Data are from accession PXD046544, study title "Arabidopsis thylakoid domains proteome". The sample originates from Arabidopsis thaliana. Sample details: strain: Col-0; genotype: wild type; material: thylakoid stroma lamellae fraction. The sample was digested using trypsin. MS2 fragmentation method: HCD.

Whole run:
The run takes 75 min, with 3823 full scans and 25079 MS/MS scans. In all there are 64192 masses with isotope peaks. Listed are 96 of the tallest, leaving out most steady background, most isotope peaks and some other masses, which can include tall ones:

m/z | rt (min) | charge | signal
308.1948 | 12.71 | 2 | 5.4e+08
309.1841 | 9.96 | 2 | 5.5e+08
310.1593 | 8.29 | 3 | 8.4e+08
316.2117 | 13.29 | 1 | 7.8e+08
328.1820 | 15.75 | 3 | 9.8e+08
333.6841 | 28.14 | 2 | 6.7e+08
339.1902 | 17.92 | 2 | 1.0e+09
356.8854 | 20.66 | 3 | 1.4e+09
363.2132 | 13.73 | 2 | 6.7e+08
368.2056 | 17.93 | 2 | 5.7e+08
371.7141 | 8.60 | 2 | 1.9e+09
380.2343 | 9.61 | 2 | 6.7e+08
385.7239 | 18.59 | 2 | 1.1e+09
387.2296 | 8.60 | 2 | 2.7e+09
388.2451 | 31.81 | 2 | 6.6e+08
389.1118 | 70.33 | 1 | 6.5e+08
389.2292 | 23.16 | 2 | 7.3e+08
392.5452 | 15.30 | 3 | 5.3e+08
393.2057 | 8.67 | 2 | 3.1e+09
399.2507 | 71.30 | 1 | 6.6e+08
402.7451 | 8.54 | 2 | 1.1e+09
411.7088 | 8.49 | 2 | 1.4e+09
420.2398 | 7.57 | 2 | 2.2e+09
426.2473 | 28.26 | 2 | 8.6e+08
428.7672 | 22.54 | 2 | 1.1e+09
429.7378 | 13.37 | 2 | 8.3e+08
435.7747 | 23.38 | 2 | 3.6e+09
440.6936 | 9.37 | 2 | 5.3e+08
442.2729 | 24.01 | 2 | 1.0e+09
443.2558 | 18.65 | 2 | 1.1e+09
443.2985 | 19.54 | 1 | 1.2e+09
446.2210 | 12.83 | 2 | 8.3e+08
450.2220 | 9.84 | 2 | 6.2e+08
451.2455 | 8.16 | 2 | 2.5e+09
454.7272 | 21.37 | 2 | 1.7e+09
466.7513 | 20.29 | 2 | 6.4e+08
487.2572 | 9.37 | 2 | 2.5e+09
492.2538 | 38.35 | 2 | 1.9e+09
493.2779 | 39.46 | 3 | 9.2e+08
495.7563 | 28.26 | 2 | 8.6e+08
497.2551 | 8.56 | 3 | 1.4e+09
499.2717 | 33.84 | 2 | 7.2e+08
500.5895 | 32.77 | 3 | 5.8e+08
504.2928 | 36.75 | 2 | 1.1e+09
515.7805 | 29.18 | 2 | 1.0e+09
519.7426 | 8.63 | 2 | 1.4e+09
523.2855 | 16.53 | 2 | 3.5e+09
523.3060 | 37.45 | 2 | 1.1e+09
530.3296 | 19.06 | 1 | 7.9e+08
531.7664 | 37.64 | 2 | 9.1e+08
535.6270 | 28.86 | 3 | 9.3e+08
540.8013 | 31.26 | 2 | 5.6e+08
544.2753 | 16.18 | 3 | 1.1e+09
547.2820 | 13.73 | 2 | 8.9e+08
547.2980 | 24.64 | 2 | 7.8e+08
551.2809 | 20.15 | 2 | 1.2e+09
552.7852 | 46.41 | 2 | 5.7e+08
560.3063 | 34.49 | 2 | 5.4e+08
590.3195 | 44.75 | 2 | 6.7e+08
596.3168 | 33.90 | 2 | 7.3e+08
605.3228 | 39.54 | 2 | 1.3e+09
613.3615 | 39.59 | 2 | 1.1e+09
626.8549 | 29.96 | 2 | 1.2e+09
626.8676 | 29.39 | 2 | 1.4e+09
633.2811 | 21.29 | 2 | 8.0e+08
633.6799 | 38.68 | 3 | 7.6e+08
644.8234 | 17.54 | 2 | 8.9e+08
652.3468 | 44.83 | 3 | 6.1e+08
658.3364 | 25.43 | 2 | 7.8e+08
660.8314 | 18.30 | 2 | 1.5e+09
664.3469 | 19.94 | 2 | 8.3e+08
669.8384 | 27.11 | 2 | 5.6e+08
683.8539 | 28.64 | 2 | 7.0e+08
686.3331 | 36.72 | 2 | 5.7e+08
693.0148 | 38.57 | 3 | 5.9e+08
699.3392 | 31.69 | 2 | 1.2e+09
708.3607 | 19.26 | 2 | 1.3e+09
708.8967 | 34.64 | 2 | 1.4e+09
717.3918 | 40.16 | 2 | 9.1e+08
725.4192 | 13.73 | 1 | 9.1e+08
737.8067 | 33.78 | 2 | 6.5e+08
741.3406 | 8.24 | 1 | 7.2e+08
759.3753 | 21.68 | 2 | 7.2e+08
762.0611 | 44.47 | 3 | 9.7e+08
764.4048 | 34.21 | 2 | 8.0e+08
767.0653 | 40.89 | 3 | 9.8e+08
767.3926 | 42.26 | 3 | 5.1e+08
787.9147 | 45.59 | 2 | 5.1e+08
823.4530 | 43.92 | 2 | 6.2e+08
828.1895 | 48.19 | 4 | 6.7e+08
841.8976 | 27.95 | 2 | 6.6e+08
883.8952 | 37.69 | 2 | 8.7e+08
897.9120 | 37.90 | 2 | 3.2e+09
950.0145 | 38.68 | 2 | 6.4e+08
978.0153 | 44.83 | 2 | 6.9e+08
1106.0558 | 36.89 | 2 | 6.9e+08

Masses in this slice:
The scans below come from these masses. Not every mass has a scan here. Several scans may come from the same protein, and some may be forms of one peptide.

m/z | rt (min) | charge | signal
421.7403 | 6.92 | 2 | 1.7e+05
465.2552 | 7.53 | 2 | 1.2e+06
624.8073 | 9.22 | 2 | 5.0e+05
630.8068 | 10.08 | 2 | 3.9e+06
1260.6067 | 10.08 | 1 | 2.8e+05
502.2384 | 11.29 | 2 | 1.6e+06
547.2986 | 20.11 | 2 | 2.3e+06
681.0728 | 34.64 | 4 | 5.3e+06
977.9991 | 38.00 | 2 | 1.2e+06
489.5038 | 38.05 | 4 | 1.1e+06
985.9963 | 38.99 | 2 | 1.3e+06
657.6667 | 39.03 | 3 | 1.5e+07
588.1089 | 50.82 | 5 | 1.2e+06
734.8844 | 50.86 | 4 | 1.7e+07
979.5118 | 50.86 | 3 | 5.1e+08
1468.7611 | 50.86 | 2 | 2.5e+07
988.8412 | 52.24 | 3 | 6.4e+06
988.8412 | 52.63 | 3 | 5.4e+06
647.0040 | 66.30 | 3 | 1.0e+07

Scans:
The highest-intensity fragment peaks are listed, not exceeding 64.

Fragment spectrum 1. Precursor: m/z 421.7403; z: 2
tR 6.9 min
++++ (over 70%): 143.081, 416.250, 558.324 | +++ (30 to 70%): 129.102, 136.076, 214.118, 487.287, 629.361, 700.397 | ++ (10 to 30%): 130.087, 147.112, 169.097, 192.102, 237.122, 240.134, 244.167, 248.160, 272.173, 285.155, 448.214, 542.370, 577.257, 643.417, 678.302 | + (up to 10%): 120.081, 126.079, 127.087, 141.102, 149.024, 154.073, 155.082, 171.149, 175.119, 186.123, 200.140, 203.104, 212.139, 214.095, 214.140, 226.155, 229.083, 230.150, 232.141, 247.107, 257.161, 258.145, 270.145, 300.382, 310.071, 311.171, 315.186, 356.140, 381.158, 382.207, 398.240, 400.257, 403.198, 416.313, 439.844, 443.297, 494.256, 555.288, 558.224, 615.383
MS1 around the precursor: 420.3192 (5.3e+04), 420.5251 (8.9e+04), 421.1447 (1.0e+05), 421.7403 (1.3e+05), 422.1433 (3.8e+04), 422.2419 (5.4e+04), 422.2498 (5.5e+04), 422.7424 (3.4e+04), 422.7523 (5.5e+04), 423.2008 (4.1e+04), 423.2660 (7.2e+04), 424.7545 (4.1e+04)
Peptide: AAAAAAPATK
Reliability: near certain
Protein: Photosystem I reaction center subunit II-1, chloroplastic (psaD1, Q9S7H1)
Assignments: y(1) 147.112, y(2) 248.160, y(4) 416.250, y(5) 487.287, y(6) 558.324, y(7) 629.361, y(7)^2+ 315.186, y(8) 700.397, b(2) 143.081, b(3) 214.118, b(4) 285.155, y(1)-18 129.102, y(1)-17 130.087, y(2)-18 230.150, y(4)-18 398.240, a(3) 186.123, a(4) 257.161, internal AP-28 141.102, internal AP 169.097, internal AAP 240.134, internal PAT 270.145, internal AAAP 311.171

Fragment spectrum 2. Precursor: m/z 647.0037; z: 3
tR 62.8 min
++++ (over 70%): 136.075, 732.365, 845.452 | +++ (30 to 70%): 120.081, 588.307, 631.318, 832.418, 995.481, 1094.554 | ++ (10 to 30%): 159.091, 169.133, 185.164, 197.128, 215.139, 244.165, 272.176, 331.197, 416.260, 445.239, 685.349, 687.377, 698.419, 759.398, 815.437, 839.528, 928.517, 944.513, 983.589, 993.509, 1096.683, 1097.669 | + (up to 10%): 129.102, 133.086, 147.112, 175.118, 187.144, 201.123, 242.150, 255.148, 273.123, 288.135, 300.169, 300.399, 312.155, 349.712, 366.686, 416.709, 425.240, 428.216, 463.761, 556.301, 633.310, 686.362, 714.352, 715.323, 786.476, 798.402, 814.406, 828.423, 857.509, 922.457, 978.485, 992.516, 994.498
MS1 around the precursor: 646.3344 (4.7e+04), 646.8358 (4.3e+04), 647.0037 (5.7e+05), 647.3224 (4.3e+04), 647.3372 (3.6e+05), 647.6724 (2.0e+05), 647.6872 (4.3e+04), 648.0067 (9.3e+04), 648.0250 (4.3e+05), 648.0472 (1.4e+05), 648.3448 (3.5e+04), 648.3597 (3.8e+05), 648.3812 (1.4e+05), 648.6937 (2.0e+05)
Peptide: KAQVEEFYVITWNSPK
Reliability: near certain
Protein: Photosystem I reaction center subunit II-1, chloroplastic (psaD1, Q9S7H1) (or a close relative)
Assignments: y(1) 147.112, y(2) 244.165, y(3) 331.197, y(4) 445.239, y(5) 631.318, y(6) 732.365, y(6)^2+ 366.686, y(7) 845.452, y(8) 944.513, b(6) 685.349, b(7) 832.418, b(7)^2+ 416.709, b(8) 995.481, b(9) 1094.554, y(1)-18 129.102, y(4)-17 428.216, y(6)-18 714.352, y(7)-17 828.423, y(8)-18^2+ 463.761, b(7)-18 814.406, internal IT-28 187.144, internal IT-18 197.128, internal IT 215.139, internal TW 288.135, imm(F) 120.081, imm(Y) 136.075, imm(W) 159.091

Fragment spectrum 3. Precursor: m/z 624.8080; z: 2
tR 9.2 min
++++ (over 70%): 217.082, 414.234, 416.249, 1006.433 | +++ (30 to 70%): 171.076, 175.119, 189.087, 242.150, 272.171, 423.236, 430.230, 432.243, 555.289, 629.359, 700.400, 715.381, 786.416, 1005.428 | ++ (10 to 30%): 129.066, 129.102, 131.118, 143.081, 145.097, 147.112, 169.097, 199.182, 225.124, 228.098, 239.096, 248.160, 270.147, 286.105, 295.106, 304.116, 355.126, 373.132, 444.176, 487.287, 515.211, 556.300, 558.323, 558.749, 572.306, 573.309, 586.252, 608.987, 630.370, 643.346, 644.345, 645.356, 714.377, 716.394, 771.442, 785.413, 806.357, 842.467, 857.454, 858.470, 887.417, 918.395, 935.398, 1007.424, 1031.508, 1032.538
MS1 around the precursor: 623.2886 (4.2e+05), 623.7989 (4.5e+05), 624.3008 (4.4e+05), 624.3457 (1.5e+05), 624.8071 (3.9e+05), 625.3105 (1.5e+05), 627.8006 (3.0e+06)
Peptide: no confident match

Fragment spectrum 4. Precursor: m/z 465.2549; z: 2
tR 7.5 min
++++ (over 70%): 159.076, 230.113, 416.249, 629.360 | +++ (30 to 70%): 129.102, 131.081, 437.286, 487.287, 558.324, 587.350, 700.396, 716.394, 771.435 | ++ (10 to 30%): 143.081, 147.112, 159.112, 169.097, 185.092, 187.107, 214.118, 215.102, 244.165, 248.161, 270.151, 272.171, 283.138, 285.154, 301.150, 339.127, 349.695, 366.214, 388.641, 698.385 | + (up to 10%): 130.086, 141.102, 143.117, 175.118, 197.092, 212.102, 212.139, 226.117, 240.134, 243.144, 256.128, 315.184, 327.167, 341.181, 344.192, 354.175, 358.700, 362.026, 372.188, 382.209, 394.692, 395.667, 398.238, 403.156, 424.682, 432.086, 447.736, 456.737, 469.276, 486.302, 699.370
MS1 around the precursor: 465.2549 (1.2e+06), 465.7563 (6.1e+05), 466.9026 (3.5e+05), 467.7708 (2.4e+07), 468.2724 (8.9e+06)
Relative to scan 1, this peptide measures about 87.03 Da heavier. The peaks in common include scan 1's y(1), y(2), y(4), y(5), y(6), y(7), y(7)^2+ and y(8). Shifted by that mass: that scan's b(2) to 230.113 (b(3) here), b(3) to 301.150 (b(4) here), b(4) to 372.188 (b(5) here).
Peptide: SAAAAAAPATK
Reliability: near certain
Protein: Photosystem I reaction center subunit II-1, chloroplastic (psaD1, Q9S7H1)
Assignments: y(1) 147.112, y(2) 248.161, y(4) 416.249, y(5) 487.287, y(6) 558.324, y(7) 629.360, y(7)^2+ 315.184, y(8) 700.396, y(9) 771.435, b(2) 159.076, b(3) 230.113, b(4) 301.150, b(5) 372.188, y(1)-18 129.102, y(1)-17 130.086, y(4)-18 398.238, y(5)-18 469.276, b(3)-18 212.102, b(4)-18 283.138, b(5)-18 354.175, a(2) 131.081, a(5) 344.192, prec-17^2+ 456.737, internal AP-28 141.102, internal AA 143.081, internal AP 169.097, internal AAA 214.118, internal AAP 240.134, internal AAAA 285.154, internal APAT 341.181

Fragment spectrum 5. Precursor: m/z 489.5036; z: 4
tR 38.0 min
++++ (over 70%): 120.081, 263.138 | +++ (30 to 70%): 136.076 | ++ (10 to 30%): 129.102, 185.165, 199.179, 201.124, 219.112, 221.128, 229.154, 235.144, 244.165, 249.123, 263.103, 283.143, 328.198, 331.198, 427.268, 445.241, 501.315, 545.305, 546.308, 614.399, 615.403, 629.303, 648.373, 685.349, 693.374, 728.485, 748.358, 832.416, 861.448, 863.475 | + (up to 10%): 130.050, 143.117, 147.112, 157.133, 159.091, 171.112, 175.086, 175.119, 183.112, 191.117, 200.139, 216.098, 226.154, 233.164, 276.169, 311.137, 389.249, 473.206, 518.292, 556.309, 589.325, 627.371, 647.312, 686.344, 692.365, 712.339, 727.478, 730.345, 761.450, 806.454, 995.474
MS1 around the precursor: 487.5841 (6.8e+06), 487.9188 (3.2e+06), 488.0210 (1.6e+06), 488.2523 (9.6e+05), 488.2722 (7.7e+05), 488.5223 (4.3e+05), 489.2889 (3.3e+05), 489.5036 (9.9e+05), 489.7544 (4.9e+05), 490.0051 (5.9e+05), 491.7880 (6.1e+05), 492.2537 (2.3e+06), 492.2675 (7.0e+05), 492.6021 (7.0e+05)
Relative to scan 2, this peptide measures about 16.00 Da heavier. Shared peaks include scan 2's b(6), b(7), b(8), y(1), y(2), y(3) and y(4). Shifted by that mass: scan 2's y(5) to 647.312, y(6) to 748.358, y(7) to 861.448.
Peptide: KAQVEEFYVITW(ox)NSPK
Reliability: very likely
Protein: Photosystem I reaction center subunit II-1, chloroplastic (psaD1, Q9S7H1) (or a close relative)
Assignments: y(1) 147.112, y(2) 244.165, y(3) 331.198, y(4) 445.241, y(5) 647.312, y(6) 748.358, y(7) 861.448, b(2) 200.139, b(3) 328.198, b(4) 427.268, b(5) 556.309, b(6) 685.349, b(7) 832.416, b(8) 995.474, y(1)-18 129.102, y(2)-18 226.154, y(5)-18 629.303, y(6)-18 730.345, b(2)-17 183.112, imm(F) 120.081, imm(Y) 136.076, imm(W) 159.091

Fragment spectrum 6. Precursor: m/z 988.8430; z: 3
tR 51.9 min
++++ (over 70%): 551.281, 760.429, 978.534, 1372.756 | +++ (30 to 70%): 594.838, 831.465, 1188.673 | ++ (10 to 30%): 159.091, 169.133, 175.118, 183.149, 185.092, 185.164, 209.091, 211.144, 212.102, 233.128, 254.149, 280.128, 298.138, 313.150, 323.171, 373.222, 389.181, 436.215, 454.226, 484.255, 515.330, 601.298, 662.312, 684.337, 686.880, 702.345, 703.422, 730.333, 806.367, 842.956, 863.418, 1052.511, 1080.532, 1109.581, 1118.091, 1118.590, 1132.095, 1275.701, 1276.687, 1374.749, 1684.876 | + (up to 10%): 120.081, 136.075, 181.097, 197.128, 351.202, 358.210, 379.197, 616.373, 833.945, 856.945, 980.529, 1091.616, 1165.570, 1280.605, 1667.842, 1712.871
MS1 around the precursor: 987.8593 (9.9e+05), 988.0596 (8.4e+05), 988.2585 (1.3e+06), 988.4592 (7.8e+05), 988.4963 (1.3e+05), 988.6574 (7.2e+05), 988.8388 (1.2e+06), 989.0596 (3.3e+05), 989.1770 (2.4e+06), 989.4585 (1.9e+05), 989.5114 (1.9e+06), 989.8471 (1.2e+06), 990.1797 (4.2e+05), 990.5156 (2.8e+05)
Peptide: EAPVGFT(fo)PPQLDPNTPSPIFAGSTGGLLR
Reliability: toss-up
Protein: Photosystem I reaction center subunit II-1, chloroplastic (psaD1, Q9S7H1) (or a close relative), if the peptide is right
Assignments: y(1) 175.118, y(5) 515.330, y(6) 616.373, y(8) 760.429, y(9) 831.465, y(10) 978.534, y(11) 1091.616, y(12) 1188.673, y(12)^2+ 594.838, y(13) 1275.701, y(14) 1372.756, y(14)^2+ 686.880, y(17) 1684.876, y(17)^2+ 842.956, y(22)^2+ 1118.091, b(3) 298.138, b(5) 454.226, b(6) 601.298, b(7) 730.333, b(10) 1052.511, b(11) 1165.570, b(12) 1280.605, y(17)-18^2+ 833.945, y(22)-17^2+ 1109.581, b(3)-18 280.128, b(4)-18 379.197, b(5)-18 436.215, a(7) 702.345, internal PV-28 169.133, internal PI-28 183.149, internal PS 185.092, internal PV 197.128, internal PI 211.144, internal PN 212.102, internal PVG 254.149, internal PNT 313.150, internal PPQ 323.171, internal PIF 358.210, internal PPQLD 551.281, imm(F) 120.081, y(22)^2+ M+1 1118.590

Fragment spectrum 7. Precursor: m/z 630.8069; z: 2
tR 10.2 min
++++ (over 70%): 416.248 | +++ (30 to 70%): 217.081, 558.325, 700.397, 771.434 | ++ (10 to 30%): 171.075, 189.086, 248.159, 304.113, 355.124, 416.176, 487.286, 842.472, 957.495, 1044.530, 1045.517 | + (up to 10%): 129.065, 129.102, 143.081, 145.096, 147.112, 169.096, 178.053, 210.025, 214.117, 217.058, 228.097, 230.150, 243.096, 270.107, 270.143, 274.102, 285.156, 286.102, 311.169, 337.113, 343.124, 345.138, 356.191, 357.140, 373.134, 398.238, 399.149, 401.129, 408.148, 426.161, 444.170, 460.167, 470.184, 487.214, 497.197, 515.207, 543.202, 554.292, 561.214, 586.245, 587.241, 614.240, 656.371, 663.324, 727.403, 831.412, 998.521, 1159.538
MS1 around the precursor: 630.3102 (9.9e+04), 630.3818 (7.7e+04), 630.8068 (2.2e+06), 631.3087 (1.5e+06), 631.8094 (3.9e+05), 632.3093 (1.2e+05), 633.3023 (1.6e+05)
Relative to scan 4, this peptide measures about 331.10 Da heavier. The peaks in common include scan 4's y(1), y(2), y(4), y(5), y(6), y(8) and y(9). Shifted by that mass: that scan's b(3) to 561.214 (b(6) here).
Peptide: TDSS(fo)AAAAAAPATK
Reliability: very likely
Protein: Photosystem I reaction center subunit II-1, chloroplastic (psaD1, Q9S7H1)
Assignments: y(1) 147.112, y(2) 248.159, y(4) 416.248, y(5) 487.286, y(6) 558.325, y(8) 700.397, y(9) 771.434, y(10) 842.472, y(11) 957.495, y(12) 1044.530, b(2) 217.081, b(3) 304.113, b(6) 561.214, y(1)-18 129.102, y(2)-18 230.150, y(4)-18 398.238, b(3)-18 286.102, b(4)-18 401.129, b(6)-18 543.202, b(7)-18 614.240, a(2) 189.086, internal AA 143.081, internal AP 169.096, internal AAA 214.117, internal PAT 270.143, internal SS(fo)A 274.102, internal AAAA 285.156, internal AAAP 311.169, internal SS(fo)AA 345.138

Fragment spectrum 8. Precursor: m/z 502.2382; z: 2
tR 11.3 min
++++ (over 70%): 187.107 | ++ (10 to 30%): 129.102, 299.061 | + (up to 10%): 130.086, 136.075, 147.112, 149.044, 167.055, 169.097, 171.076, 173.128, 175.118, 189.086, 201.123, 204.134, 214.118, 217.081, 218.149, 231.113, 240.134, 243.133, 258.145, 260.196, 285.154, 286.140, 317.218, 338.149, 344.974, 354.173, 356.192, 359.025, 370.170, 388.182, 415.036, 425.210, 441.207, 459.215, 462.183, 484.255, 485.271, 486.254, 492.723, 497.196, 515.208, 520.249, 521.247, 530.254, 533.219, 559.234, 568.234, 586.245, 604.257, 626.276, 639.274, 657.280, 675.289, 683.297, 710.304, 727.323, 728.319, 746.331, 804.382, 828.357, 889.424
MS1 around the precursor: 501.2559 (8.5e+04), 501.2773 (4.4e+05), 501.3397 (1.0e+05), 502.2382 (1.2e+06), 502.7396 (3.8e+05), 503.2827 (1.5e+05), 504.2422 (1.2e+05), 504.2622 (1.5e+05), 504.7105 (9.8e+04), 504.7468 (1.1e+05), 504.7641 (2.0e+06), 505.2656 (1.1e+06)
Peptide: TDSSAAAAAAPA
Reliability: near certain
Protein: Photosystem I reaction center subunit II-1, chloroplastic (psaD1, Q9S7H1)
Assignments: y(2) 187.107, y(3) 258.145, b(2) 217.081, b(5) 462.183, b(6) 533.219, b(7) 604.257, b(8) 675.289, b(9) 746.331, y(2)-18 169.097, y(3)-18 240.134, b(6)-18 515.208, b(7)-18 586.245, b(8)-18 657.280, b(9)-18 728.319, a(2) 189.086, internal AAA 214.118, internal AAAA 285.154

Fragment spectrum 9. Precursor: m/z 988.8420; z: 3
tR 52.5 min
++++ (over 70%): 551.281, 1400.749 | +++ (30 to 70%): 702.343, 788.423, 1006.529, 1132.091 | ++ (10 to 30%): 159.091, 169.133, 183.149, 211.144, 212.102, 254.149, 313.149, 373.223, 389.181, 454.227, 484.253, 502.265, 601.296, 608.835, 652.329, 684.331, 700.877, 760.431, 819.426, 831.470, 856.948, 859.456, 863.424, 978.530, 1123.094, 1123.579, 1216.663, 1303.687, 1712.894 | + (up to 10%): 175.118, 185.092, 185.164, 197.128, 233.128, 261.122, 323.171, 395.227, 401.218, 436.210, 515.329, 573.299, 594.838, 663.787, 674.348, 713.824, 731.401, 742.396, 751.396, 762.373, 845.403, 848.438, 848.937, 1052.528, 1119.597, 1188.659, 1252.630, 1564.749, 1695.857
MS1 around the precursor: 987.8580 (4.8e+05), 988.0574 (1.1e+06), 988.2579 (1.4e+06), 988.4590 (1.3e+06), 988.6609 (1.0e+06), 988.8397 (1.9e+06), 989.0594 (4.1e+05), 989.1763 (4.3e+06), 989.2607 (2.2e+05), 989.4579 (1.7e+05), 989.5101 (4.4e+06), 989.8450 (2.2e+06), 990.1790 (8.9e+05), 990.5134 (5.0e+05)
Peptide: EAPVGFTPPQLDPNTPSPIFAGS(fo)TGGLLR
Reliability: likely
Other possibilities: EAPVGFTPPQLDPNTPSPIFAGST(fo)GGLLR - long shot
Protein: Photosystem I reaction center subunit II-1, chloroplastic (psaD1, Q9S7H1) (or a close relative)
Assignments (top candidate): y(1) 175.118, y(5) 515.329, y(7) 731.401, y(8) 788.423, y(9) 859.456, y(10) 1006.529, y(12) 1216.663, y(12)^2+ 608.835, y(13) 1303.687, y(14) 1400.749, y(14)^2+ 700.877, y(15)^2+ 751.396, y(17) 1712.894, y(17)^2+ 856.948, y(22)^2+ 1132.091, b(5) 454.227, b(6) 601.296, b(7) 702.343, b(12) 1252.630, b(15) 1564.749, y(15)-18^2+ 742.396, y(17)-17 1695.857, y(17)-17^2+ 848.438, y(22)-17^2+ 1123.579, b(7)-18 684.331, a(6) 573.299, a(7) 674.348, internal PV-28 169.133, internal PI-28 183.149, internal PS 185.092, internal PV 197.128, internal PI 211.144, internal PN 212.102, internal PVG 254.149, internal PNT 313.149, internal PPQ 323.171, internal PSPI 395.227, internal PVGF 401.218, internal PVGFT 502.265, internal PPQLD 551.281, y(17)-17^2+ M+1 848.937

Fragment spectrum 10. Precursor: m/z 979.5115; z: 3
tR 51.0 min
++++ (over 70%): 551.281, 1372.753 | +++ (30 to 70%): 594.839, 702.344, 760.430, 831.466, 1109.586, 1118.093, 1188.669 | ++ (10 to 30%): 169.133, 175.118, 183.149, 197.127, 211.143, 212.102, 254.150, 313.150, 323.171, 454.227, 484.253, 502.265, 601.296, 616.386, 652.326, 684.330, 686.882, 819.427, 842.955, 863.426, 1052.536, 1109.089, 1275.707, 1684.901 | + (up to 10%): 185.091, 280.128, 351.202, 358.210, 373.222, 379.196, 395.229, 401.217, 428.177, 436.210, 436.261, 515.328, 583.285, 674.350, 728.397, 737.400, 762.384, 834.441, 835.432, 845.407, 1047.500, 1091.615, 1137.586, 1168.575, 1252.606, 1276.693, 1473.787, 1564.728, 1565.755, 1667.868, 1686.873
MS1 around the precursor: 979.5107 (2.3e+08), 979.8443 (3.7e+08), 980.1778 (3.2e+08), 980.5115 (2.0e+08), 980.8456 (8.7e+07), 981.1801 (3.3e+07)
Peptide: EAPVGFTPPQLDPNTPSPIFAGSTGGLLR
Reliability: near certain
Protein: Photosystem I reaction center subunit II-1, chloroplastic (psaD1, Q9S7H1) (or a close relative)
Assignments: y(1) 175.118, y(5) 515.328, y(6) 616.386, y(8) 760.430, y(9) 831.466, y(11) 1091.615, y(12) 1188.669, y(12)^2+ 594.839, y(13) 1275.707, y(14) 1372.753, y(14)^2+ 686.882, y(15) 1473.787, y(15)^2+ 737.400, y(17) 1684.901, y(17)^2+ 842.955, y(22)^2+ 1118.093, b(5) 454.227, b(6) 601.296, b(7) 702.344, b(11) 1137.586, b(12) 1252.606, y(15)-18^2+ 728.397, y(17)-17 1667.868, y(17)-17^2+ 834.441, y(22)-18^2+ 1109.089, y(22)-17^2+ 1109.586, b(3)-18 280.128, b(4)-18 379.196, b(6)-18 583.285, b(7)-18 684.330, a(7) 674.350, internal PV-28 169.133, internal PI-28 183.149, internal PS 185.091, internal PV 197.127, internal PI 211.143, internal PN 212.102, internal PVG 254.150, internal PNT 313.150, internal PPQ 323.171, internal PIF 358.210, internal PSPI 395.229, internal PVGF 401.217, internal DPNT 428.177, internal PVGFT 502.265, internal PPQLD 551.281

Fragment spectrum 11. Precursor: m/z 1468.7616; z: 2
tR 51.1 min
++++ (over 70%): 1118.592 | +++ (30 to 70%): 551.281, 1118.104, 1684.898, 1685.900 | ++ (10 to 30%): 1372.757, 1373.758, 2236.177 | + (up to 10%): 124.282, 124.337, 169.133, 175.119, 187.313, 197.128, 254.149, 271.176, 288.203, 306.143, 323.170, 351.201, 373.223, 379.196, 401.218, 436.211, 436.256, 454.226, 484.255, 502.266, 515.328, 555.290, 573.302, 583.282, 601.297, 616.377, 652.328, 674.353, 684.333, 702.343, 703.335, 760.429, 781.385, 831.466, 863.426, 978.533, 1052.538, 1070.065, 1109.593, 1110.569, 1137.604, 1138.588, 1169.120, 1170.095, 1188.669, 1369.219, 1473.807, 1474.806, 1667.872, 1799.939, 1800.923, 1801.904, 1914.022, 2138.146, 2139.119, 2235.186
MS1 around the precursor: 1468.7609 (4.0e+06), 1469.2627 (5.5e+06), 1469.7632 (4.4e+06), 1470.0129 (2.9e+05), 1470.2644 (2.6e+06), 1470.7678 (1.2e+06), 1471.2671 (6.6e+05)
The same neutral mass as scan 10, at another charge and at about the same time. The peaks in common include that scan's y(5), y(6), y(8), y(9), y(12), y(14), y(15) and y(17).
Peptide: EAPVGFTPPQLDPNTPSPIFAGSTGGLLR
Reliability: near certain
Protein: Photosystem I reaction center subunit II-1, chloroplastic (psaD1, Q9S7H1) (or a close relative)
Assignments: y(1) 175.119, y(2) 288.203, y(5) 515.328, y(6) 616.377, y(8) 760.429, y(9) 831.466, y(10) 978.533, y(12) 1188.669, y(14) 1372.757, y(15) 1473.807, y(17) 1684.898, y(18) 1799.939, y(22) 2235.186, b(5) 454.226, b(6) 601.297, b(7) 702.343, b(11) 1137.604, y(2)-17 271.176, y(17)-17 1667.872, b(4)-18 379.196, b(6)-18 583.282, b(7)-18 684.333, b(8)-18 781.385, a(6) 573.302, a(7) 674.353, a(11) 1109.593, internal PVG 254.149, internal GFT 306.143, internal PPQ 323.170, internal PVGF 401.218, internal PPQL 436.256, internal PVGFT 502.266, internal PPQLD 551.281, y(14) M+1 1373.758, y(15) M+1 1474.806, y(17) M+1 1685.900

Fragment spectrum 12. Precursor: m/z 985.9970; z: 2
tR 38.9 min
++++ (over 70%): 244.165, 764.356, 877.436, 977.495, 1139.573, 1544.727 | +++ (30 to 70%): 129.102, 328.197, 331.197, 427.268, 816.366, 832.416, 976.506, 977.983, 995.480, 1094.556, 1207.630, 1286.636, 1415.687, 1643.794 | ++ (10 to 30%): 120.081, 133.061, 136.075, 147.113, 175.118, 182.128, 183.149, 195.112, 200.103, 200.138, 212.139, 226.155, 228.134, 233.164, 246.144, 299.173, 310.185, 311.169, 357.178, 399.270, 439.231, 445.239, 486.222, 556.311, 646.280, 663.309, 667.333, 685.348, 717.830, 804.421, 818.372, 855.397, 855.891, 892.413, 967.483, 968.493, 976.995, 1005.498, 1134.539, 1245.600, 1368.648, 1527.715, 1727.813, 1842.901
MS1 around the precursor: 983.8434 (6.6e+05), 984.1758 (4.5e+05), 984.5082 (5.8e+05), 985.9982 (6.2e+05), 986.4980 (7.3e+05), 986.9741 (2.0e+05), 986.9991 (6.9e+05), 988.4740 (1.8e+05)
Compared with scan 2, the neutral mass is about 31.99 Da heavier. Recurring here: that scan's b(6), b(7), b(8), b(9), y(1), y(2), y(3) and y(4). Shifted by that mass: scan 2's y(5) to 663.309, y(6) to 764.356, y(7) to 877.436, y(8) to 976.506.
Peptide: KAQVEEFYVITW(diox)NSPK
Reliability: very likely
Protein: Photosystem I reaction center subunit II-1, chloroplastic (psaD1, Q9S7H1) (or a close relative)
Assignments: y(1) 147.113, y(2) 244.165, y(3) 331.197, y(4) 445.239, y(5) 663.309, y(6) 764.356, y(7) 877.436, y(8) 976.506, y(9) 1139.573, y(10) 1286.636, y(11) 1415.687, y(12) 1544.727, y(13) 1643.794, y(15) 1842.901, b(2) 200.138, b(3) 328.197, b(4) 427.268, b(5) 556.311, b(6) 685.348, b(7) 832.416, b(8) 995.480, b(9) 1094.556, b(10) 1207.630, b(14) 1727.813, y(1)-18 129.102, y(2)-18 226.155, y(5)-17 646.280, y(12)-17 1527.715, b(2)-18 182.128, b(3)-18 310.185, b(3)-17 311.169, b(6)-18 667.333, b(14)-17^2+ 855.891, a(4) 399.270, a(7) 804.421, a(8) 967.483, prec-18^2+ 976.995, internal AQ 200.103, internal QV 228.134, internal AQV 299.173, internal QVE 357.178, internal QVEE 486.222, imm(F) 120.081, imm(Y) 136.075

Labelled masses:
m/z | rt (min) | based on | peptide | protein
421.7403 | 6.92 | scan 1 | AAAAAAPATK | psaD1
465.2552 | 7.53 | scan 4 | SAAAAAAPATK | psaD1
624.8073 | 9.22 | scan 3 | unassigned | -
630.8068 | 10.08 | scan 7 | TDSS(fo)AAAAAAPATK | psaD1
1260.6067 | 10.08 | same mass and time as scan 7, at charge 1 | TDSS(fo)AAAAAAPATK | psaD1
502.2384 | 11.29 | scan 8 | TDSSAAAAAAPA | psaD1
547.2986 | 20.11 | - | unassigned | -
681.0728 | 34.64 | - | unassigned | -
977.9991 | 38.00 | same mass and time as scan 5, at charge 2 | KAQVEEFYVITW(ox)NSPK | psaD1 (or a close relative)
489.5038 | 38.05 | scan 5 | KAQVEEFYVITW(ox)NSPK | psaD1 (or a close relative)
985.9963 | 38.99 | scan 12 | KAQVEEFYVITW(diox)NSPK | psaD1 (or a close relative)
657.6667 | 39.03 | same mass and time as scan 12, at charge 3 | KAQVEEFYVITW(diox)NSPK | psaD1 (or a close relative)
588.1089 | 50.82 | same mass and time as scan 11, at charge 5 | EAPVGFTPPQLDPNTPSPIFAGSTGGLLR | psaD1 (or a close relative)
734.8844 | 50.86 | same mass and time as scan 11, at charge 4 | EAPVGFTPPQLDPNTPSPIFAGSTGGLLR | psaD1 (or a close relative)
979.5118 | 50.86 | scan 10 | EAPVGFTPPQLDPNTPSPIFAGSTGGLLR | psaD1 (or a close relative)
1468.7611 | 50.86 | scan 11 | EAPVGFTPPQLDPNTPSPIFAGSTGGLLR | psaD1 (or a close relative)
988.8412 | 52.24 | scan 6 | EAPVGFT(fo)PPQLDPNTPSPIFAGSTGGLLR (only a guess) | psaD1 (or a close relative), if the peptide is right
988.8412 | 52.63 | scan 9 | EAPVGFTPPQLDPNTPSPIFAGS(fo)TGGLLR (site uncertain) | psaD1 (or a close relative)
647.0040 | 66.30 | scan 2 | KAQVEEFYVITWNSPK | psaD1 (or a close relative)

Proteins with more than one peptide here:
- Scans 1, 2, 4, 5, 7, 8, 9, 10, 11 and 12: 6 peptides of Photosystem I reaction center subunit II-1, chloroplastic (psaD1, Q9S7H1). These scans cover residues 48-106 of its 208 residues. 2 of the peptides could also come from a close relative. Scan 6 may belong here too.